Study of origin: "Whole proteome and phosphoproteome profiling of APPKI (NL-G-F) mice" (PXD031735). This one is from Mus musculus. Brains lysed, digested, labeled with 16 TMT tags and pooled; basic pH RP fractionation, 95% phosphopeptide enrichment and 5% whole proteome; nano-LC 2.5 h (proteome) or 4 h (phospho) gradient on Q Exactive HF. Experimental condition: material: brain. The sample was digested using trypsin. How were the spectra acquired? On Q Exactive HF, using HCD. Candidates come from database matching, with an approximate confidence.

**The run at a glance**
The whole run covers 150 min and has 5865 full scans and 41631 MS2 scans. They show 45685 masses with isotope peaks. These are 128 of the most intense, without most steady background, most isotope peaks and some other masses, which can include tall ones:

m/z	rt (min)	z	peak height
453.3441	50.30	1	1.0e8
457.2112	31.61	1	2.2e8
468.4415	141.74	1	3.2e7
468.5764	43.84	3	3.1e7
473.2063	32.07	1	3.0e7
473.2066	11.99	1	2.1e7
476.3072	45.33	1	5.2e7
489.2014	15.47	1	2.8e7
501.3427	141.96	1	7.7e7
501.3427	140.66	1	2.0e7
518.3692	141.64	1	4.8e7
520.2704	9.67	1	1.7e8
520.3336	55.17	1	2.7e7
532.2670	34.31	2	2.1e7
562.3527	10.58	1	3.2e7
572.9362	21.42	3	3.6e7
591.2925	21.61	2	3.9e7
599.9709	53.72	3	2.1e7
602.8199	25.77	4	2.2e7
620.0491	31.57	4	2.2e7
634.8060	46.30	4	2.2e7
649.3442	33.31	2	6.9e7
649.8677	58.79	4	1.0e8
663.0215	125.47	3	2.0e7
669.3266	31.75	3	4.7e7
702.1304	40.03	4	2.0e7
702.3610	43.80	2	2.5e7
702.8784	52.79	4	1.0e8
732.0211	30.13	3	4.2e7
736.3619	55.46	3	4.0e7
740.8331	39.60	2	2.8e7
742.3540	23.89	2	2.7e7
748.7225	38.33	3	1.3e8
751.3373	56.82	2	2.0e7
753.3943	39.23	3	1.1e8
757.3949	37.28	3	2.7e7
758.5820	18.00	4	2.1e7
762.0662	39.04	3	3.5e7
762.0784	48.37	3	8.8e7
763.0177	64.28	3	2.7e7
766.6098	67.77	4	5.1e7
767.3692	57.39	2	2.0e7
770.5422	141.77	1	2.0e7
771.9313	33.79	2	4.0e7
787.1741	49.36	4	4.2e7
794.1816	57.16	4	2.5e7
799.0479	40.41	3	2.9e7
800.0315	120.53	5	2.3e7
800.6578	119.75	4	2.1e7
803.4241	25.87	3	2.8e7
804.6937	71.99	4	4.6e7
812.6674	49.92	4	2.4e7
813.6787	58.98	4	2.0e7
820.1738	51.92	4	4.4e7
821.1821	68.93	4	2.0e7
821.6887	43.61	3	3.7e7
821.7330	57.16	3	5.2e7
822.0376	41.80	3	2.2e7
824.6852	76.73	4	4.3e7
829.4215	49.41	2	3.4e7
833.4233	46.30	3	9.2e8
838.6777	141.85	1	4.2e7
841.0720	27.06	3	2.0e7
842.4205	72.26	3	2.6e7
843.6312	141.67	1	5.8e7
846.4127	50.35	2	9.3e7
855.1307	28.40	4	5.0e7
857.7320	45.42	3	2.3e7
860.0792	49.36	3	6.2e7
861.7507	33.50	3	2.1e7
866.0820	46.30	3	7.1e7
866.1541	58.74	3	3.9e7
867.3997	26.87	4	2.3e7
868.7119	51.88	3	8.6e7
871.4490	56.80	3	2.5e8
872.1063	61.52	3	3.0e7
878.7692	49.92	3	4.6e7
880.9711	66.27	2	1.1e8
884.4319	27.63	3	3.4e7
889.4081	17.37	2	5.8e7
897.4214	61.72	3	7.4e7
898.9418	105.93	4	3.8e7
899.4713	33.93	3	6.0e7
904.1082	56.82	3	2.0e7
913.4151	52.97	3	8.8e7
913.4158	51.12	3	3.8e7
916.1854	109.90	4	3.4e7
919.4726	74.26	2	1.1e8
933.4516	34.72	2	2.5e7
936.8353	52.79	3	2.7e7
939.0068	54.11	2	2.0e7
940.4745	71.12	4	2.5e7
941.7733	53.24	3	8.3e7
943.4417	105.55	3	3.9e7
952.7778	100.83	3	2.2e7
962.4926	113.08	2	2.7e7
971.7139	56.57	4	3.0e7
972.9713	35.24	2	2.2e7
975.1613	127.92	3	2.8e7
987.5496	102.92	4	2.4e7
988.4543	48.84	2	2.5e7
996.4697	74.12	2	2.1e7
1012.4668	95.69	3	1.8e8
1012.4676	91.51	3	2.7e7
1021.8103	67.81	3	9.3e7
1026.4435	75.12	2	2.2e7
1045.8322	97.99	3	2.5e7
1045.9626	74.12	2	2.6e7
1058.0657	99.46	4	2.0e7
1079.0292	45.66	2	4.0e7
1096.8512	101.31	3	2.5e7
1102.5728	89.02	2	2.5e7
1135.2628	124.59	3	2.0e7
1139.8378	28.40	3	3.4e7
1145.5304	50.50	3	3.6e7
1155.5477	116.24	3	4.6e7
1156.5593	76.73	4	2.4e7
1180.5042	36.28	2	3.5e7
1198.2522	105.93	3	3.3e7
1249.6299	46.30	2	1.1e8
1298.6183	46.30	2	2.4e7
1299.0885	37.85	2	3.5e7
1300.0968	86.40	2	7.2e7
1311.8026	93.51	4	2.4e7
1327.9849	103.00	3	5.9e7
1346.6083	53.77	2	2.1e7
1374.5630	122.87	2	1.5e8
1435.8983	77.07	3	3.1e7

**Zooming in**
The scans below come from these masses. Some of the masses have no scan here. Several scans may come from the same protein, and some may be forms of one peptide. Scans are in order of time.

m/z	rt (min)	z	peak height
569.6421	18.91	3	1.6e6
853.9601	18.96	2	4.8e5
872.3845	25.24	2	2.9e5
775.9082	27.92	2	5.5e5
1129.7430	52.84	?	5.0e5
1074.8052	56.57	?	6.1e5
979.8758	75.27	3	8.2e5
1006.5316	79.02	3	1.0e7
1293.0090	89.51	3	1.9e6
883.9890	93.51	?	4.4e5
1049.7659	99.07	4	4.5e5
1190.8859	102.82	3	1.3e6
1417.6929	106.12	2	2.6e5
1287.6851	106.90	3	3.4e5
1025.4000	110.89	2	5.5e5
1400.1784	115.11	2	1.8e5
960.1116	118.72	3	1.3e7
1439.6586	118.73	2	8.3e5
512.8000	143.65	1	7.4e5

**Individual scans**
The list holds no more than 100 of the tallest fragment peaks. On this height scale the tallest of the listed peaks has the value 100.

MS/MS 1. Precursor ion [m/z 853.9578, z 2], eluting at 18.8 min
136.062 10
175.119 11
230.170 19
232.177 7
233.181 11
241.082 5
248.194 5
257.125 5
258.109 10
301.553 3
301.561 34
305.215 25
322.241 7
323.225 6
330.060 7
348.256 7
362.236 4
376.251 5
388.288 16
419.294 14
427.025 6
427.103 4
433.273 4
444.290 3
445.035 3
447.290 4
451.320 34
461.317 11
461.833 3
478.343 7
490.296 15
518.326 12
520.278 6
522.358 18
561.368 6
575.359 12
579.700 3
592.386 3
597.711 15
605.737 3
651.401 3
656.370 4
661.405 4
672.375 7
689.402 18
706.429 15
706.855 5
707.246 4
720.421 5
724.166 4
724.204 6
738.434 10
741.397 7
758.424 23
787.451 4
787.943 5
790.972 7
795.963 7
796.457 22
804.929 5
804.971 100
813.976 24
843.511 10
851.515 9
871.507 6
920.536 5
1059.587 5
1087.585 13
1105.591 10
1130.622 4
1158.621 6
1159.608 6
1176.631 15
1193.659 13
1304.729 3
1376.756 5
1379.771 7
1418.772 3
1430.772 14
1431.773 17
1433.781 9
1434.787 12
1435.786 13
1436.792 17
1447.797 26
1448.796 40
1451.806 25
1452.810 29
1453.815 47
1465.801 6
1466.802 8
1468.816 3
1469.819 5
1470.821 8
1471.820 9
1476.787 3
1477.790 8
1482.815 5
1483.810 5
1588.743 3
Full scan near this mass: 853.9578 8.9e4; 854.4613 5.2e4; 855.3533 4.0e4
Leading candidate: (tmtpro)-RNNS(ph)ISEAK(tmtpro) (0.99)
Fragment ions: y1 (451.320), y2 (522.358), y3 (651.401), y4 (738.434), y5 (851.515), b1 (461.317), b2 (575.359), b3 (689.402), y4-H2O (720.421), y6-H3PO4 (920.536), b3-NH3 (672.375), b4-H3PO4 (758.424), b5-H3PO4 (871.507), b7-H3PO4 (1087.585), b8-H3PO4 (1158.621), a3 (661.405), prec-H3PO4++ (804.971), cleaved tag (305.215)

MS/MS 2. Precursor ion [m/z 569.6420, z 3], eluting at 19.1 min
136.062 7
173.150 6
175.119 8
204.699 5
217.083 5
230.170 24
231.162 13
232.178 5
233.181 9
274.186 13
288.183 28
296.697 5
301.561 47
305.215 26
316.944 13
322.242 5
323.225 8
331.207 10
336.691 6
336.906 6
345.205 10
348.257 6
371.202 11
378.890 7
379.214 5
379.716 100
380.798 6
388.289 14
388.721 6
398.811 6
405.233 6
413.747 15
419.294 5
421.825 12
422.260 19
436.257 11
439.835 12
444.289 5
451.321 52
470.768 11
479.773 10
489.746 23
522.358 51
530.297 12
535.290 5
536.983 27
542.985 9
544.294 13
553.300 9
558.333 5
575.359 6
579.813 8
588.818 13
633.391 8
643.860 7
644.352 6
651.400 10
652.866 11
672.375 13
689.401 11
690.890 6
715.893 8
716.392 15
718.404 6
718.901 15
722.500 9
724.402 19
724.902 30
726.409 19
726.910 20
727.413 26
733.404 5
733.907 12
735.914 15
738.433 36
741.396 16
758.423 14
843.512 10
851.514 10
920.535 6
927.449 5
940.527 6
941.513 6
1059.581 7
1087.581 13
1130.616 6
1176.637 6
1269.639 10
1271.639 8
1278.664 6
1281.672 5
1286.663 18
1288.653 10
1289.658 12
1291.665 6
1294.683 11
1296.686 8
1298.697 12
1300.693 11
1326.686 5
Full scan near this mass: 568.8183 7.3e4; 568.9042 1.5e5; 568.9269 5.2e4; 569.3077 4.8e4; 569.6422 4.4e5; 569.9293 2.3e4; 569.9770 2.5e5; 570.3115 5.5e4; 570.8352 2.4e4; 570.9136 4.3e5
Same neutral mass as scan 1, in a different charge state and at about the same time. Shared peaks include that scan's b2, b3, y1, y2, y3, y4 and y5.
Leading candidate: (tmtpro)-RNNS(ph)ISEAK(tmtpro) (0.99)
Fragment ions: y1 (451.321), y2 (522.358), y3 (651.400), y4 (738.433), y5 (851.514), b1++ (231.162), b2 (575.359), b2++ (288.183), b3 (689.401), b3++ (345.205), y3-H2O (633.391), y6-H3PO4 (920.535), b2-NH3 (558.333), b3-NH3 (672.375), b3-NH3++ (336.691), b4-H3PO4 (758.423), b4-H3PO4++ (379.716), b5-H3PO4++ (436.257), b6-H3PO4++ (479.773), b7-H3PO4 (1087.581), b7-H3PO4++ (544.294), b8-H3PO4++ (579.813), prec-H3PO4+++ (536.983), cleaved tag (305.215)

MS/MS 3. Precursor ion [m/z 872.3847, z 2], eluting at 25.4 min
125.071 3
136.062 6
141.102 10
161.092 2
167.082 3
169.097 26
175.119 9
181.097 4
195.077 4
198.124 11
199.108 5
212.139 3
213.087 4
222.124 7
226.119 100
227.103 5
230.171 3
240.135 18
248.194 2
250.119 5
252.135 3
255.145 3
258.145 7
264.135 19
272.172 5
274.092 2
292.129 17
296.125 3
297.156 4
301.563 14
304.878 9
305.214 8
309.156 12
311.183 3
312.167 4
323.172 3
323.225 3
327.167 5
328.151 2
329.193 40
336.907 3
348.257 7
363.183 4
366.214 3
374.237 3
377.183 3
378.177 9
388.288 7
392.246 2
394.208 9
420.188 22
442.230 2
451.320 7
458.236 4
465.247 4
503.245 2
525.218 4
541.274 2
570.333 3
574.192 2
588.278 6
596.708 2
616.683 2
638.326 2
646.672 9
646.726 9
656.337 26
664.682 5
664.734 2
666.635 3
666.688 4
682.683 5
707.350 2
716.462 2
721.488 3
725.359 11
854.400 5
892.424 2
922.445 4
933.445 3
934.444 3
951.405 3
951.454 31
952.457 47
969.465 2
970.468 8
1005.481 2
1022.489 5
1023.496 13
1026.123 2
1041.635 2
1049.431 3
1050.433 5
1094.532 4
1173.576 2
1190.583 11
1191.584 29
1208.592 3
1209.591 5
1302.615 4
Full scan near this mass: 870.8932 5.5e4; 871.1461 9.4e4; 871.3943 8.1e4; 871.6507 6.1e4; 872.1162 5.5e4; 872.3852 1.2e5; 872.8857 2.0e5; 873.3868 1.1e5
Leading candidate: (ac)-STPQPAAPES(ph)PTEGPR (0.99)
Fragment ions: y1 (175.119), y2 (272.172), y3 (329.193), y4 (458.236), y6 (656.337), y9 (1049.431), y9++ (525.218), b3 (328.151), y2-NH3 (255.145), y3-H2O (311.183), y3-NH3 (312.167), y5-H2O (541.274), y6-H2O (638.326), y7-H3PO4 (725.359), y8-H3PO4 (854.400), y9-H3PO4 (951.454), y10-H3PO4 (1022.489), y12-H3PO4 (1190.583), b2-H2O (213.087), internal PAA (240.135), internal QPA (297.156), internal TPQ-H2O (309.156), internal PQP (323.172), internal TPQ (327.167), internal PQPA (394.208), internal PQPAA (465.247)

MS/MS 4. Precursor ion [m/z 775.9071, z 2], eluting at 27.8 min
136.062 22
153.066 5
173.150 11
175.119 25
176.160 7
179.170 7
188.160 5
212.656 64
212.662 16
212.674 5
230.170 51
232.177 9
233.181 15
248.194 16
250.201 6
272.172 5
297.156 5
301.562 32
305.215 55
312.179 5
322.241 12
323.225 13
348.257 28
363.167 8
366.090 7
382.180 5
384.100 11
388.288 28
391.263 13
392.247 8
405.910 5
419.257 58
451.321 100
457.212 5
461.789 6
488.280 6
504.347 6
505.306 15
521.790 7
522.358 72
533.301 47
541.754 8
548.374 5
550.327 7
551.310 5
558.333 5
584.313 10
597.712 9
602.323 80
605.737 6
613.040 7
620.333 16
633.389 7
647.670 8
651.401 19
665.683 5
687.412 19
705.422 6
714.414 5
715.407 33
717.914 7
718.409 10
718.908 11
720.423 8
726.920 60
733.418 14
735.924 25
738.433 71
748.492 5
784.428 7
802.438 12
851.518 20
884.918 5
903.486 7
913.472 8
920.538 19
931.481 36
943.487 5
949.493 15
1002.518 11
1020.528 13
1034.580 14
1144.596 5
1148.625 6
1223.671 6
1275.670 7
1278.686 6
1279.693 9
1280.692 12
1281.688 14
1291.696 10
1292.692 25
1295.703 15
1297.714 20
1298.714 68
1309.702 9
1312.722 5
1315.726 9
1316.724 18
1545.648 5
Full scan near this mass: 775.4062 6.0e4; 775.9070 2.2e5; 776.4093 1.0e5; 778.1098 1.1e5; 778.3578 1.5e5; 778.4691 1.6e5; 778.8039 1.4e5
Compared with scan 1, this peptide measures about 156.10 Da lighter. Recurring here: scan 1's y1, y2, y3, y4 and y5. Shifted by that mass: scan 1's b2 to 419.257 (b1 here), b3 to 533.301 (b2 here).
Leading candidate: (tmtpro)-NNS(ph)ISEAK(tmtpro) (0.90) / (tmtpro)-NNSIS(ph)EAK(tmtpro) (0.10)
Fragment ions, taking the likeliest candidate: y1 (451.321), y2 (522.358), y3 (651.401), y4 (738.433), y5 (851.518), b1 (419.257), b2 (533.301), y2-H2O (504.347), y3-H2O (633.389), y4-H2O (720.423), y6-H3PO4 (920.538), y7-H3PO4 (1034.580), b3-H3PO4 (602.323), b4-H3PO4 (715.407), b5-H3PO4 (802.438), b6-H3PO4 (931.481), b7-H3PO4 (1002.518), a1 (391.263), a2 (505.306), prec-H3PO4++ (726.920), cleaved tag (305.215)

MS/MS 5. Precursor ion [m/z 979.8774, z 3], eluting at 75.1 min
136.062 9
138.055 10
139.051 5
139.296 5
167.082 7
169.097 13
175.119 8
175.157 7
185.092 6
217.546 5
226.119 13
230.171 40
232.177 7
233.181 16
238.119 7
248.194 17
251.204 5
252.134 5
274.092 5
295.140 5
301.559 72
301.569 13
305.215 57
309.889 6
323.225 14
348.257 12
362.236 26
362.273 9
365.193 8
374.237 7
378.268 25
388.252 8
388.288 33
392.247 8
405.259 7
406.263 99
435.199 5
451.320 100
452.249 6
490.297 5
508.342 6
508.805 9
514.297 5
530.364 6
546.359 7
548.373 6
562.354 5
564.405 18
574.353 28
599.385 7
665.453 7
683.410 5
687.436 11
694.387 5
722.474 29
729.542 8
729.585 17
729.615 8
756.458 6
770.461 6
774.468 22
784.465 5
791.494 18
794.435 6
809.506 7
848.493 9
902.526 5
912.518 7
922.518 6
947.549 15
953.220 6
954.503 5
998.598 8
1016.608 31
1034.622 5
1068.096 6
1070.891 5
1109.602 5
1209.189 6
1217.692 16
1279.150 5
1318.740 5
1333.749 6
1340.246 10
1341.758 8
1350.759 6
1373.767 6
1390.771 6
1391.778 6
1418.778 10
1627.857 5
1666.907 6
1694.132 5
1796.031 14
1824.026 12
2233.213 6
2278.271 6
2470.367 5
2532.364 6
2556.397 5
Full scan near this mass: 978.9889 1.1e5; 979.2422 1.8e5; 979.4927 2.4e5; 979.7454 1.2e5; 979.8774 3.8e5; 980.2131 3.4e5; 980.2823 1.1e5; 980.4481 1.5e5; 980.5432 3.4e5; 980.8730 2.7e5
Leading candidate: (tmtpro)-TPALSPQRPLTTQQPQS(ph)GTLK(tmtpro) (0.98)
Fragment ions: y1 (451.320), y2 (564.405), y3 (665.453), y4 (722.474), y20 (2532.364), b1 (406.263), b3 (574.353), b4 (687.436), b5 (774.468), b10++ (683.410), b12++ (784.465), b13++ (848.493), b14 (1824.026), b14++ (912.518), y5-H3PO4 (791.494), y7-H3PO4 (1016.608), y7-H3PO4++ (508.805), y10-H3PO4 (1373.767), y20-H3PO4++ (1217.692), b5-H2O (756.458), a1 (378.268), a3 (546.359), a14 (1796.031), cleaved tag (305.215)

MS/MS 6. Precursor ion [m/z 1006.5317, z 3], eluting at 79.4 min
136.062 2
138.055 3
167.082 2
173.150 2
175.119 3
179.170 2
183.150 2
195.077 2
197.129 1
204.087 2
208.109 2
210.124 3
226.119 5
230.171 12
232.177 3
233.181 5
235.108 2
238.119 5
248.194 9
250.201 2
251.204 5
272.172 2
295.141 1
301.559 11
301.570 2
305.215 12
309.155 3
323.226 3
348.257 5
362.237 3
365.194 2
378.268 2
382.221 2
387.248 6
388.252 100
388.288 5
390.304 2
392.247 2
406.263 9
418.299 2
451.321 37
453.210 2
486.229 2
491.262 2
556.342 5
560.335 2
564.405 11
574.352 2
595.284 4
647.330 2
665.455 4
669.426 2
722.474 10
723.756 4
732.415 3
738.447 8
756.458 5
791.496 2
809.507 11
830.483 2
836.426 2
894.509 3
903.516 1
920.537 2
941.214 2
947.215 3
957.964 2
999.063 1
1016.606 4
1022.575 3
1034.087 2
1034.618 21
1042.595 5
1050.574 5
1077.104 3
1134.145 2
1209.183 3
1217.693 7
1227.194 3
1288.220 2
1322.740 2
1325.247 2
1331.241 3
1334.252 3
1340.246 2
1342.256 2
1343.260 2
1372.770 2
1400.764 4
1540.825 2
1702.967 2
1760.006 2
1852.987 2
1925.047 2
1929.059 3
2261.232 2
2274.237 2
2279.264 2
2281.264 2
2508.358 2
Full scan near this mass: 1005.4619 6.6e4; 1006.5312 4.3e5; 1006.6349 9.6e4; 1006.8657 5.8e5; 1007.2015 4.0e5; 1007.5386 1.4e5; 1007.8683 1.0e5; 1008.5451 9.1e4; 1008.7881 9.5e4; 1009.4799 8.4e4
Compared with scan 5, this peptide measures about 79.96 Da heavier. Recurring here: scan 5's y1, y2, y3 and y4. Shifted by that mass: scan 5's b1 to 486.229.
Leading candidate: (tmtpro)-T(ph)PALS(ph)PQRPLTTQQPQSGTLK(tmtpro) (0.90) / (tmtpro)-T(ph)PALSPQRPLTT(ph)QQPQSGTLK(tmtpro) (0.05)
Fragment ions, taking the likeliest candidate: y1 (451.321), y2 (564.405), y3 (665.455), y4 (722.474), y5 (809.507), y7 (1034.618), y13 (1702.967), y16++ (1042.595), b1 (486.229), y5-H2O (791.496), y6-NH3 (920.537), y7-H2O (1016.606), y16-NH3++ (1034.087), y17-H3PO4++ (1077.104), y20-H3PO4++ (1217.693), b3-H3PO4 (556.342), b4-H3PO4 (669.426), b5-H3PO4 (836.426), internal PQR (382.221), cleaved tag (305.215)

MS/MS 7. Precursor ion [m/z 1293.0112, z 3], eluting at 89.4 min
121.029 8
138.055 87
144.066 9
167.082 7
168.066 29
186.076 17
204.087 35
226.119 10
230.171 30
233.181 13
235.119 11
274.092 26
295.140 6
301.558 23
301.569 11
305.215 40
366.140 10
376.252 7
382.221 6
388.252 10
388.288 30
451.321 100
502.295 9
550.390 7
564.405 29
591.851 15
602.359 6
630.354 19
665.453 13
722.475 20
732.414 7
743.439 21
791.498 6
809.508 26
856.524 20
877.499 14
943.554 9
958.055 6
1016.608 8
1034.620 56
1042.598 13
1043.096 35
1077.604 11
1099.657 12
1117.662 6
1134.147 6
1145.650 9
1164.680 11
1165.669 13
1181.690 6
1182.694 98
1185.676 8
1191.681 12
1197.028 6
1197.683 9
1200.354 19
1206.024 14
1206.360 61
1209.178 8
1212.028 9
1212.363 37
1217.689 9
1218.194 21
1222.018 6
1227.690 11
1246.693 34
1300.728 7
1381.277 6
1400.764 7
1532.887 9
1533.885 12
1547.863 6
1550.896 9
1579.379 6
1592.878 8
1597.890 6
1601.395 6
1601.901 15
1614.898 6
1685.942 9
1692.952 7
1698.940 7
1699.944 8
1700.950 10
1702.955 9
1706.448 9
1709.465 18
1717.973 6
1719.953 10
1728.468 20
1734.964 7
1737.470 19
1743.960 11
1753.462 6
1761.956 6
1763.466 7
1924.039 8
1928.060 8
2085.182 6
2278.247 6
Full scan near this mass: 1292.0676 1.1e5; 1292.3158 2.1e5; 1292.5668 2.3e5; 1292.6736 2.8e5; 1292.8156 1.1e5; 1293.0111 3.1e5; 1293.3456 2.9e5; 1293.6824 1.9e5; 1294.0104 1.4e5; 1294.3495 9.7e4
Leading candidate: (tmtpro)-M(ox)NQLLSRT(ph)PALS(ph)PQRPLTTQQPQSGTLK(tmtpro) at M+1 (0.60) / (tmtpro)-M(ox)NQLLS(ph)RTPALS(ph)PQRPLTTQQPQSGTLK(tmtpro) at M+1 (0.15) / (tmtpro)-M(ox)NQLLSRT(ph)PALS(ph)PQ(deam)RPLTTQQPQSGTLK(tmtpro) (0.05)
Fragment ions, taking the likeliest candidate: y1 (451.321), y2 (564.405), y3 (665.453), y4 (722.475), y5 (809.508), y7 (1034.620), y13 (1702.955), y16++ (1042.598), y5-H2O (791.498), y7-H2O (1016.608), y13-NH3 (1685.942), y20-H3PO4++ (1217.689), b2-CH4SO (502.295), b3-CH4SO (630.354), b4-CH4SO (743.439), b5-CH4SO (856.524), b6-CH4SO (943.554), b7-CH4SO (1099.657), b7-H2O (1145.650), b8-H3PO4 (1246.693), internal PQR (382.221), cleaved tag (305.215), y16++ M+1 (1043.096), y20-H3PO4++ M+1 (1218.194)

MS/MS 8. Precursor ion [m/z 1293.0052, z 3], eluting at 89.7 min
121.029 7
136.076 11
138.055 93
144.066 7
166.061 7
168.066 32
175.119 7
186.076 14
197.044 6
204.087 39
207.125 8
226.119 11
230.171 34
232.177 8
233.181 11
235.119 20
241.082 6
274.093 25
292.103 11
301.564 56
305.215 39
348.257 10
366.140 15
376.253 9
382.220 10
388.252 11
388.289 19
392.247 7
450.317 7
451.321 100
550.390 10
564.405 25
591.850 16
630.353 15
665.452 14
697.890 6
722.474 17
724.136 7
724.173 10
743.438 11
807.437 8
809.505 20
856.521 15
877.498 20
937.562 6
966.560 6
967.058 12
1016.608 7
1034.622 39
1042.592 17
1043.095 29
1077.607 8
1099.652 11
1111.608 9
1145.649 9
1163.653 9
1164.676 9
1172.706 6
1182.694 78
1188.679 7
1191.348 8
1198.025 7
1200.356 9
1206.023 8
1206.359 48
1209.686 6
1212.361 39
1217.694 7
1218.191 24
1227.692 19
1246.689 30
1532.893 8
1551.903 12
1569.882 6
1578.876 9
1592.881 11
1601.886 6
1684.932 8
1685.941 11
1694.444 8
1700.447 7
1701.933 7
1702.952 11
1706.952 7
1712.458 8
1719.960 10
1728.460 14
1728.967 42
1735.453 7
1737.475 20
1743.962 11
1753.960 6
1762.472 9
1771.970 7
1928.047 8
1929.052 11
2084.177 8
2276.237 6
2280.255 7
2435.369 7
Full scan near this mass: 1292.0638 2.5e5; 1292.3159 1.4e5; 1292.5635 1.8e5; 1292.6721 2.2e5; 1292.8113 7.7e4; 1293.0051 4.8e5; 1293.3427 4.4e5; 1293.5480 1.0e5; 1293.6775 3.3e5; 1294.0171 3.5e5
Leading candidate: (tmtpro)-M(ox)NQLLSRT(ph)PALS(ph)PQRPLTTQQPQSGTLK(tmtpro) at M+1 (0.70) / (tmtpro)-M(ox)NQLLSRT(ph)PALS(ph)PQ(deam)RPLTTQQPQSGTLK(tmtpro) (0.10)
Fragment ions, taking the likeliest candidate: y1 (451.321), y2 (564.405), y3 (665.452), y4 (722.474), y5 (809.505), y6 (937.562), y7 (1034.622), y13 (1702.952), y16 (2084.177), y16++ (1042.592), b4 (807.437), b7 (1163.653), y7-H2O (1016.608), y13-NH3 (1685.941), y20-H3PO4++ (1217.694), b3-CH4SO (630.353), b4-CH4SO (743.438), b5-CH4SO (856.521), b7-CH4SO (1099.652), b7-H2O (1145.649), b8-H3PO4 (1246.689), internal PQR (382.220), cleaved tag (305.215), y16++ M+1 (1043.095), y20-H3PO4++ M+1 (1218.191)

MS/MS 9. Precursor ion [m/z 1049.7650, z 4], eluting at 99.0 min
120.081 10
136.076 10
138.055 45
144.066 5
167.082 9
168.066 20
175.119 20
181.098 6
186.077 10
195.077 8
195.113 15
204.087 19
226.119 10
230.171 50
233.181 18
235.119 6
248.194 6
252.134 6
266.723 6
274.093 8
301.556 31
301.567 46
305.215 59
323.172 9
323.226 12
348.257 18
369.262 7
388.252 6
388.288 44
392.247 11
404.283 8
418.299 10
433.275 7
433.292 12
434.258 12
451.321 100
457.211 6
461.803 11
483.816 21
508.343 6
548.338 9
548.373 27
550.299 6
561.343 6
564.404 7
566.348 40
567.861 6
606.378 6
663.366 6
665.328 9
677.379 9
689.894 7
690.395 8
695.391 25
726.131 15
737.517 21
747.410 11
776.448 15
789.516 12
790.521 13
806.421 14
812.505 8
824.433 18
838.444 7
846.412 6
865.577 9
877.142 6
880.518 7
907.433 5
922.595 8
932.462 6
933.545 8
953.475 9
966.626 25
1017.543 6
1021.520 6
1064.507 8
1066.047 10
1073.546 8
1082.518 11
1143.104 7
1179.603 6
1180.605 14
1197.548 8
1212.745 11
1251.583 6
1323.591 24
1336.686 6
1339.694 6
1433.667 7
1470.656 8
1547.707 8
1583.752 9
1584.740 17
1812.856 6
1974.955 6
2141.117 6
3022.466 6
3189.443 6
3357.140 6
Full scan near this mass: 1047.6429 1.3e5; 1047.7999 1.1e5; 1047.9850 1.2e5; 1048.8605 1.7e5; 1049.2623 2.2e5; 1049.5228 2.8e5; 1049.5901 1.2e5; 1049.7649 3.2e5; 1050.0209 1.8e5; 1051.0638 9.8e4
Leading candidate: (tmtpro)-K(tmtpro)GATPAEDDEDK(tmtpro)DIDLFGS(ph)DEEEEDK(tmtpro) at M+2 (0.99)
Fragment ions: y1 (451.321), y2 (566.348), y3 (695.391), y4 (824.433), y5 (953.475), y6 (1082.518), y7 (1197.548), b1 (737.517), b1++ (369.262), b3 (865.577), b3++ (433.292), b4 (966.626), b4++ (483.816), b6++ (567.861), b8++ (689.894), b9++ (747.410), b13++ (1143.104), b15+++ (838.444), y2-H2O (548.338), y3-H2O (677.379), y4-H2O (806.421), y6-H2O (1064.507), y9-H3PO4 (1323.591), y10-H3PO4 (1470.656), y11-H3PO4 (1583.752), internal DK(tmtpro)D (663.366), internal DK(tmtpro)DI (776.448), imm. F (120.081), cleaved tag (305.215), b8++ M+1 (690.395)

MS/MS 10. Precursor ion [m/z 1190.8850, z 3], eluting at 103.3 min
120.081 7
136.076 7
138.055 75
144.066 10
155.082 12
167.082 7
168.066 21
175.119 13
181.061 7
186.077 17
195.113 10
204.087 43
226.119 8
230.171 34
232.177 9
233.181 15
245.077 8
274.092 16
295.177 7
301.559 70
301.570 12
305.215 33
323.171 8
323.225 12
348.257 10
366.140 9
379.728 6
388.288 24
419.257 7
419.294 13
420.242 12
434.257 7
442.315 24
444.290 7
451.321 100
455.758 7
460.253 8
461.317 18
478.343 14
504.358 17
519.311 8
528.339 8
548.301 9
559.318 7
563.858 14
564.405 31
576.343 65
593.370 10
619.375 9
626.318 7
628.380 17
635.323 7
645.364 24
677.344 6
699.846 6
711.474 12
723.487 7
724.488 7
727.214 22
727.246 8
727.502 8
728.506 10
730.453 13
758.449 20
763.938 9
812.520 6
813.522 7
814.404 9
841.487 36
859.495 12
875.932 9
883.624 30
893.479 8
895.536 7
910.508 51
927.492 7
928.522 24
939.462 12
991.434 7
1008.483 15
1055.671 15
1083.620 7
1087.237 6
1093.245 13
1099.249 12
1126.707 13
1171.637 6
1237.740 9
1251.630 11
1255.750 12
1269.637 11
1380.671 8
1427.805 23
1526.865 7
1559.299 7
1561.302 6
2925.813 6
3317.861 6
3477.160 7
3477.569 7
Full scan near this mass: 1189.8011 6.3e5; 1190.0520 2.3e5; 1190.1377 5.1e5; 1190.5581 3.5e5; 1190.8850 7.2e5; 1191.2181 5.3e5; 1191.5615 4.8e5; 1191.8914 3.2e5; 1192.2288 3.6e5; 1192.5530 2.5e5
Leading candidate: (tmtpro)-RDS(ph)LT(ph)S(ph)PEDELGAEVGDEAGDK(tmtpro)K(tmtpro) (0.95)
Fragment ions: y1 (451.321), y2 (883.624), y2++ (442.315), y4 (1055.671), y4++ (528.339), y5 (1126.707), y5++ (563.858), y6 (1255.750), y6++ (628.380), y8 (1427.805), y9 (1526.865), y9++ (763.938), b1 (461.317), b2 (576.343), y6-H2O (1237.740), y6-H2O++ (619.375), b2-NH3 (559.318), b3-H3PO4 (645.364), b4-H3PO4 (758.449), b4-H3PO4++ (379.728), b5-H3PO4 (939.462), cleaved tag (305.215)

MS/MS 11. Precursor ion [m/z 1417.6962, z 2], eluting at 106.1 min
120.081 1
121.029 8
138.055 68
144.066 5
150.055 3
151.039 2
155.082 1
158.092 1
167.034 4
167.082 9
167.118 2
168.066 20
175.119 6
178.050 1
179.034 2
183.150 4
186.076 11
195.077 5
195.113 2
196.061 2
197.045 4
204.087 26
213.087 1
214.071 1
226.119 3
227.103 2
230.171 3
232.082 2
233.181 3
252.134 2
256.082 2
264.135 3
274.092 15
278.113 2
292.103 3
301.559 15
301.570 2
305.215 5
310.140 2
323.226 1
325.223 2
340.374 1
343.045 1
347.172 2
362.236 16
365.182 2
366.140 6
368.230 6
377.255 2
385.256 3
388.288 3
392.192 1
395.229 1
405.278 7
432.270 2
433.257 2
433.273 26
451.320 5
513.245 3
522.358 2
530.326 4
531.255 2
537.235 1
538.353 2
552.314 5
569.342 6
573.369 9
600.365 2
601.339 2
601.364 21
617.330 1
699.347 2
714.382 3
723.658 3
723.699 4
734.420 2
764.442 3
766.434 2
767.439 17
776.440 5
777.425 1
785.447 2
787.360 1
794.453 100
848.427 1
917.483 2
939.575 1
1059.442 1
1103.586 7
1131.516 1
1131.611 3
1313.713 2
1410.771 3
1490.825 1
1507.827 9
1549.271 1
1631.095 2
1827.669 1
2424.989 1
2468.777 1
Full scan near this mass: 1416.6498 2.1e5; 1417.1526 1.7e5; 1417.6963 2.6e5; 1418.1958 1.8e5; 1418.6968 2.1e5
Leading candidate: (tmtpro)-GAPAPSPPT(ph)S(ph)PPPLPPDPQPSPLR (0.60) / (tmtpro)-GAPAPS(ph)PPTS(ph)PPPLPPDPQPSPLR (0.35) / (tmtpro)-GAPAPS(ph)PPT(ph)SPPPLPPDPQPSPLR (0.05)
Fragment ions, taking the likeliest candidate: y1 (175.119), y3 (385.256), y5 (569.342), y7 (794.453), y10 (1103.586), y12 (1313.713), y13 (1410.771), y14 (1507.827), b1 (362.236), b2 (433.273), b3 (530.326), b4 (601.364), b6 (785.447), y1-NH3 (158.092), y3-NH3 (368.230), y5-NH3 (552.314), y7-H2O (776.440), y7-NH3 (777.425), b6-H2O (767.439), a2 (405.278), a4 (573.369), internal PP-CO (167.118), internal PP (195.113), internal PD (213.087), internal PQ (226.119), internal PPD (310.140), internal PSPL (395.229), internal PPLPPD (617.330), cleaved tag (305.215)

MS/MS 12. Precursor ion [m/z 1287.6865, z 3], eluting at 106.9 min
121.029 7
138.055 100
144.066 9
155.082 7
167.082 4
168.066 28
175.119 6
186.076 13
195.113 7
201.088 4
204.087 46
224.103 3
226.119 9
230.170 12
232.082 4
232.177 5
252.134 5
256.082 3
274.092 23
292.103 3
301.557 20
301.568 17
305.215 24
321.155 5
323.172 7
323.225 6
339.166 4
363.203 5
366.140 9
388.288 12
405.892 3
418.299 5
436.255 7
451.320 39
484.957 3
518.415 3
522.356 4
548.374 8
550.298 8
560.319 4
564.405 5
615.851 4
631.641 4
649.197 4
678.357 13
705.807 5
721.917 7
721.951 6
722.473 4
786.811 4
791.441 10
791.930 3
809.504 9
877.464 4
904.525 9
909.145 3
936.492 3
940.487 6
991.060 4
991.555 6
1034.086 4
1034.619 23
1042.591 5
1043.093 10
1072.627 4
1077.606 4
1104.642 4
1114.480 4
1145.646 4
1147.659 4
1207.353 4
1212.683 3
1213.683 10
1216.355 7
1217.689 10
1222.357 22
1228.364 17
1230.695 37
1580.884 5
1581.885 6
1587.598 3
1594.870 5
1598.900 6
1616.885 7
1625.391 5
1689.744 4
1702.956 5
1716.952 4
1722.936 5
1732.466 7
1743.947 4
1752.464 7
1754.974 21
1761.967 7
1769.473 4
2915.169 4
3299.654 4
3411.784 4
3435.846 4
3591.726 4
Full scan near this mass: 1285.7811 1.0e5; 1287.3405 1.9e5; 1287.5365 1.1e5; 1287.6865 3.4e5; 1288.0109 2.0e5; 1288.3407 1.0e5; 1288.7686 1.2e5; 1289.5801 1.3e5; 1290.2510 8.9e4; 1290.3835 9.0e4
Leading candidate: (tmtpro)-MNQLLSRT(ph)PALS(ph)PQRPLTTQQPQSGTLK(tmtpro) at M+1 (0.90)
Fragment ions: y1 (451.320), y2 (564.405), y4 (722.473), y5 (809.504), y7 (1034.619), y13 (1702.956), y16++ (1042.591), b1 (436.255), b2 (550.298), b3 (678.357), b4 (791.441), b5 (904.525), b6 (991.555), b7 (1147.659), y8-NH3 (1145.646), y16-NH3++ (1034.086), y20-H3PO4++ (1217.689), b8-H3PO4 (1230.695), b8-H3PO4++ (615.851), cleaved tag (305.215), y16++ M+1 (1043.093)

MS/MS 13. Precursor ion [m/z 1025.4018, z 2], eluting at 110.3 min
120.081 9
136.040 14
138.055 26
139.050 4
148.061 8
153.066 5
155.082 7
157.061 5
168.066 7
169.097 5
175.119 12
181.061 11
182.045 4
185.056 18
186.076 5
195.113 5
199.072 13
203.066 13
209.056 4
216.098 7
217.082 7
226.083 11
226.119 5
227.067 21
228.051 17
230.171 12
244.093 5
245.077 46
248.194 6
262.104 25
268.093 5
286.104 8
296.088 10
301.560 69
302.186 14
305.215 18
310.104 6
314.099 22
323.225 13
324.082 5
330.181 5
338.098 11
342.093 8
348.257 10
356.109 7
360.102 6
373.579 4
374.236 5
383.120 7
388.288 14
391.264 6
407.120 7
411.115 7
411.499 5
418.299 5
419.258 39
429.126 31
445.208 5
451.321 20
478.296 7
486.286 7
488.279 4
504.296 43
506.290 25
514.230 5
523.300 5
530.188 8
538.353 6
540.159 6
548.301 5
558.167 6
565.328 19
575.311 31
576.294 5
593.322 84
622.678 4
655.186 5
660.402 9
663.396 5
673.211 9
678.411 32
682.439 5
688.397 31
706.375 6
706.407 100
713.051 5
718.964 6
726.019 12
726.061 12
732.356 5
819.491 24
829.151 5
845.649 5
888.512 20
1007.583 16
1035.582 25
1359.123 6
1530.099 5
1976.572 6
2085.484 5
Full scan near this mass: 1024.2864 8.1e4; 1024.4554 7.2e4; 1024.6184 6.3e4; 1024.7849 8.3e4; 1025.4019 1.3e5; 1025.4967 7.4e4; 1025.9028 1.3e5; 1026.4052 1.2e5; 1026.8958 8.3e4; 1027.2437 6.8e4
Leading candidate: (tmtpro)-NSSLLS(ph)FDS(ph)EDENE (0.99)
Fragment ions: y1 (148.061), y2 (262.104), b1 (419.258), b2 (506.290), b3 (593.322), b4 (706.407), b5 (819.491), y2-H2O (244.093), y2-NH3 (245.077), b2-H2O (488.279), b3-H2O (575.311), b3-NH3 (576.294), b4-H2O (688.397), b6-H3PO4 (888.512), b7-H3PO4 (1035.582), a1 (391.264), a2 (478.296), a3 (565.328), a4 (678.411), imm. F (120.081), cleaved tag (305.215)

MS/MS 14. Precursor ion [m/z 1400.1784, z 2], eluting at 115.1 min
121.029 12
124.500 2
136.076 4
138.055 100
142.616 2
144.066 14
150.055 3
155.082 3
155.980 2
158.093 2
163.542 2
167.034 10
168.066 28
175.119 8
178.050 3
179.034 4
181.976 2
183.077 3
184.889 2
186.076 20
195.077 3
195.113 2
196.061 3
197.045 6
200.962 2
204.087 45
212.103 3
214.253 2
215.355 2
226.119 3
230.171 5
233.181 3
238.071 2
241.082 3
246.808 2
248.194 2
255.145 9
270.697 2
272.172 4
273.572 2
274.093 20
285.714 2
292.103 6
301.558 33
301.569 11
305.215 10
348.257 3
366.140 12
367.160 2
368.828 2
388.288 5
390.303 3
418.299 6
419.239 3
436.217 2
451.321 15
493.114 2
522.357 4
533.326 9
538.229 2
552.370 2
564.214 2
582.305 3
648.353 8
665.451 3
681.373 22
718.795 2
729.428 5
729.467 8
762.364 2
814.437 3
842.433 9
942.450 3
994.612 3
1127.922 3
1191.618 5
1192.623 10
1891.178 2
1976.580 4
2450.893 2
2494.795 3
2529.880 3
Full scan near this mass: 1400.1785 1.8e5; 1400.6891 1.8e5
Leading candidate: (tmtpro)-LDDGHLNNSLGS(ph)PVQADVYFPR at M+1 (0.70) / (tmtpro)-LDDGHLNNS(ph)LGSPVQADVYFPR at M+1 (0.20)
Fragment ions, taking the likeliest candidate: y1 (175.119), y2 (272.172), y3 (419.239), y4 (582.305), y5 (681.373), y10 (1191.618), b1 (418.299), b2 (533.326), b3 (648.353), b5 (842.433), y1-NH3 (158.093), y2-NH3 (255.145), a1 (390.303), a5 (814.437), imm. Y (136.076), cleaved tag (305.215), y10 M+1 (1192.623)

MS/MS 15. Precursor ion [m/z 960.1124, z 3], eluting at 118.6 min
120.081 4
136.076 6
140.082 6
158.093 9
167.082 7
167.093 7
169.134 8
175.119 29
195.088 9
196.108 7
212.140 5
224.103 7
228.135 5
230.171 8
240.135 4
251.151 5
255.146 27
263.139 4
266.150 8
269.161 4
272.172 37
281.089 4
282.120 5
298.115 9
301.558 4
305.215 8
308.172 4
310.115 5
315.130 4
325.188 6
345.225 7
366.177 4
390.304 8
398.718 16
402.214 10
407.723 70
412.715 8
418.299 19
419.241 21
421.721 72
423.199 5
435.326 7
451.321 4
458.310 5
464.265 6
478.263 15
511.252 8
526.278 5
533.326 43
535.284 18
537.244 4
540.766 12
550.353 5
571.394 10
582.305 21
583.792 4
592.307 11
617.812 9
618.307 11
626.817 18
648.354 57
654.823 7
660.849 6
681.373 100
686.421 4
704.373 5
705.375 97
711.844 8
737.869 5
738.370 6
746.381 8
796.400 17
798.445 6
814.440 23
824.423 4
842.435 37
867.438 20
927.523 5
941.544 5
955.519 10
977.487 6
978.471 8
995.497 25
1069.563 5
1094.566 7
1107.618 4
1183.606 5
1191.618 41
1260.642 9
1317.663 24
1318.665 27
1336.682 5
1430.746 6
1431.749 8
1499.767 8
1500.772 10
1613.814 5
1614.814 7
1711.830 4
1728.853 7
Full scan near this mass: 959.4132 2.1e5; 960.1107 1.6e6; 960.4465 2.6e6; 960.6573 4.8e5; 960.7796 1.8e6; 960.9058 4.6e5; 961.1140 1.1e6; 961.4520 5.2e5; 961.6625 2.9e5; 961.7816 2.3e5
Leading candidate: (tmtpro)-LDDGHLNNS(ph)LGS(ph)PVQADVYFPR (0.99)
Fragment ions: y1 (175.119), y2 (272.172), y3 (419.241), y4 (582.305), y5 (681.373), y6 (796.400), y7 (867.438), y8 (995.497), y9 (1094.566), y10 (1191.618), b1 (418.299), b2 (533.326), b3 (648.354), b4 (705.375), b5 (842.435), b5++ (421.721), b6 (955.519), b6++ (478.263), b7 (1069.563), b7++ (535.284), b8 (1183.606), b8++ (592.307), y1-NH3 (158.093), y2-NH3 (255.146), y3-NH3 (402.214), y8-H2O (977.487), y8-NH3 (978.471), y11-H3PO4 (1260.642), y12-H3PO4 (1317.663), y13-H3PO4 (1430.746), b5-H2O (824.423), b5-H2O++ (412.715), b7-H2O++ (526.278), b8-NH3++ (583.792), b9-H3PO4++ (626.817), a1 (390.304), a5 (814.440), a6 (927.523), internal GH-CO (167.093), internal GH (195.088), internal LN (228.135), internal HL (251.151), internal VY (263.139), internal S(ph)L (281.089), internal GHL (308.172), internal DGH (310.115), internal QAD (315.130), internal PVQ (325.188), internal DGHL (423.199), internal PVQAD (511.252), imm. F (120.081), imm. Y (136.076), cleaved tag (305.215), y12-H3PO4 M+1 (1318.665), y13-H3PO4 M+1 (1431.749)

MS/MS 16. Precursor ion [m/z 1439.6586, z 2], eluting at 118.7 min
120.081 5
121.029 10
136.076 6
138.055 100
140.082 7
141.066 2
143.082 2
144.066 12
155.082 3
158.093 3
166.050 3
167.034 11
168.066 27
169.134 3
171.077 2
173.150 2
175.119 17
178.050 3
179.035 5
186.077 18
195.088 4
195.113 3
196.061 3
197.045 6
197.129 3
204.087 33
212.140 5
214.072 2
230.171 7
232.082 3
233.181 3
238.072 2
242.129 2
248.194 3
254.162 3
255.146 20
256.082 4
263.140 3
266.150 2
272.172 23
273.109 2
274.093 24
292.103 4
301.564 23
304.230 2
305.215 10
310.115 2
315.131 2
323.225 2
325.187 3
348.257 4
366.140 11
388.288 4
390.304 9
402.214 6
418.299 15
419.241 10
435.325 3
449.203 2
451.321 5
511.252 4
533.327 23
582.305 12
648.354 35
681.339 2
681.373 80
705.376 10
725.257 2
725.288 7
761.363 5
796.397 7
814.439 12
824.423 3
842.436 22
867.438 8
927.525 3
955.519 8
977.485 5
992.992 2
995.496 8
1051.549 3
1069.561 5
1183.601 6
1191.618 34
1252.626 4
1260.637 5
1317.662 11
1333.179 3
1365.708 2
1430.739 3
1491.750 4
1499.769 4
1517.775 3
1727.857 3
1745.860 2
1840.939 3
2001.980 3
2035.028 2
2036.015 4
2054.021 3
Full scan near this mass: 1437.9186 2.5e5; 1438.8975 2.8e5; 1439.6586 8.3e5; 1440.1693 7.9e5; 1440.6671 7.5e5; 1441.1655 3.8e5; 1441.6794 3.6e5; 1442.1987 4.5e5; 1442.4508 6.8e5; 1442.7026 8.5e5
The same neutral mass as scan 15, at another charge and at about the same time. Shared peaks include that scan's y2, y3, y4, y5, y6, y7, y8 and y10.
Leading candidate: (tmtpro)-LDDGHLNNS(ph)LGS(ph)PVQADVYFPR (0.99)
Fragment ions: y1 (175.119), y2 (272.172), y3 (419.241), y4 (582.305), y5 (681.373), y6 (796.397), y7 (867.438), y8 (995.496), y10 (1191.618), b1 (418.299), b2 (533.327), b3 (648.354), b4 (705.376), b5 (842.436), b6 (955.519), b7 (1069.561), b8 (1183.601), y1-NH3 (158.093), y2-H2O (254.162), y2-NH3 (255.146), y3-NH3 (402.214), y8-H2O (977.485), y11-H3PO4 (1260.637), y12-H3PO4 (1317.662), y13-H3PO4 (1430.739), b5-H2O (824.423), b7-H2O (1051.549), b9-H3PO4 (1252.626), b10-H3PO4 (1365.708), a1 (390.304), a5 (814.439), a6 (927.525), internal PV-CO (169.134), internal GH (195.088), internal PV (197.129), internal VY (263.140), internal DGH (310.115), internal QAD (315.131), internal PVQ (325.187), internal ADVY (449.203), internal PVQAD (511.252), imm. F (120.081), imm. Y (136.076), cleaved tag (305.215)

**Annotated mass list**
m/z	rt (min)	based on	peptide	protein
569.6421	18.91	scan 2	(tmtpro)-RNNS(ph)ISEAK(tmtpro)	Plcb3
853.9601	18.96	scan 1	(tmtpro)-RNNS(ph)ISEAK(tmtpro)	Plcb3
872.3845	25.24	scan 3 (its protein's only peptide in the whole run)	(ac)-STPQPAAPES(ph)PTEGPR	Lbhd2 (rests on one peptide)
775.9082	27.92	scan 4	(tmtpro)-NNS(ph)ISEAK(tmtpro) (site uncertain)	Plcb3
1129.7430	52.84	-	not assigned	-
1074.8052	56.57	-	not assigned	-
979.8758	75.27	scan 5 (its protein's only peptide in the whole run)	(tmtpro)-TPALSPQRPLTTQQPQS(ph)GTLK(tmtpro)	Syn2 (rests on one peptide)
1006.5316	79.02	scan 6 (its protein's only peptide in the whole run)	(tmtpro)-T(ph)PALS(ph)PQRPLTTQQPQSGTLK(tmtpro) (site uncertain)	Syn2 (rests on one peptide)
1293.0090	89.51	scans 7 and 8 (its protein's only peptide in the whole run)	(tmtpro)-M(ox)NQLLSRT(ph)PALS(ph)PQRPLTTQQPQSGTLK(tmtpro) at M+1 (uncertain)	Syn2, if the peptide is right (rests on one peptide)
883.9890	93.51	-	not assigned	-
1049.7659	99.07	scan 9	(tmtpro)-K(tmtpro)GATPAEDDEDK(tmtpro)DIDLFGS(ph)DEEEEDK(tmtpro) at M+2	Eef1d
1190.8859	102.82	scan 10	(tmtpro)-RDS(ph)LT(ph)S(ph)PEDELGAEVGDEAGDK(tmtpro)K(tmtpro)	Fam171a2
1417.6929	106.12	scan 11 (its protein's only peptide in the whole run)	(tmtpro)-GAPAPSPPT(ph)S(ph)PPPLPPDPQPSPLR (site uncertain)	Iqsec3 (rests on one peptide)
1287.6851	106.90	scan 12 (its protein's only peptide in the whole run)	(tmtpro)-MNQLLSRT(ph)PALS(ph)PQRPLTTQQPQSGTLK(tmtpro) at M+1	Syn2 (rests on one peptide)
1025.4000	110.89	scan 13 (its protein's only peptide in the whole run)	(tmtpro)-NSSLLS(ph)FDS(ph)EDENE	Uncharacterized protein KIAA1143 homolog (Q8K039) (rests on one peptide)
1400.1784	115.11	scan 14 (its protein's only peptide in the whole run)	(tmtpro)-LDDGHLNNSLGS(ph)PVQADVYFPR at M+1 (site uncertain)	Lgalsl (rests on one peptide)
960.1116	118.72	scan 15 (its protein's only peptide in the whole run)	(tmtpro)-LDDGHLNNS(ph)LGS(ph)PVQADVYFPR	Lgalsl (rests on one peptide)
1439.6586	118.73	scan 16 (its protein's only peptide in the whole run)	(tmtpro)-LDDGHLNNS(ph)LGS(ph)PVQADVYFPR	Lgalsl (rests on one peptide)
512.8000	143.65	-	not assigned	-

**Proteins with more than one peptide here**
- Scans 1, 2 and 4: 2 peptides of 1-phosphatidylinositol 4,5-bisphosphate phosphodiesterase beta-3 (Plcb3, P51432). These scans cover residues 1102-1110 of its 1234 residues.
- Scans 5, 6 and 12: 2 peptides of Synapsin-2 (Syn2, Q64332). These scans cover residues 415-442 of its 586 residues. Scans 7 and 8 may belong here too.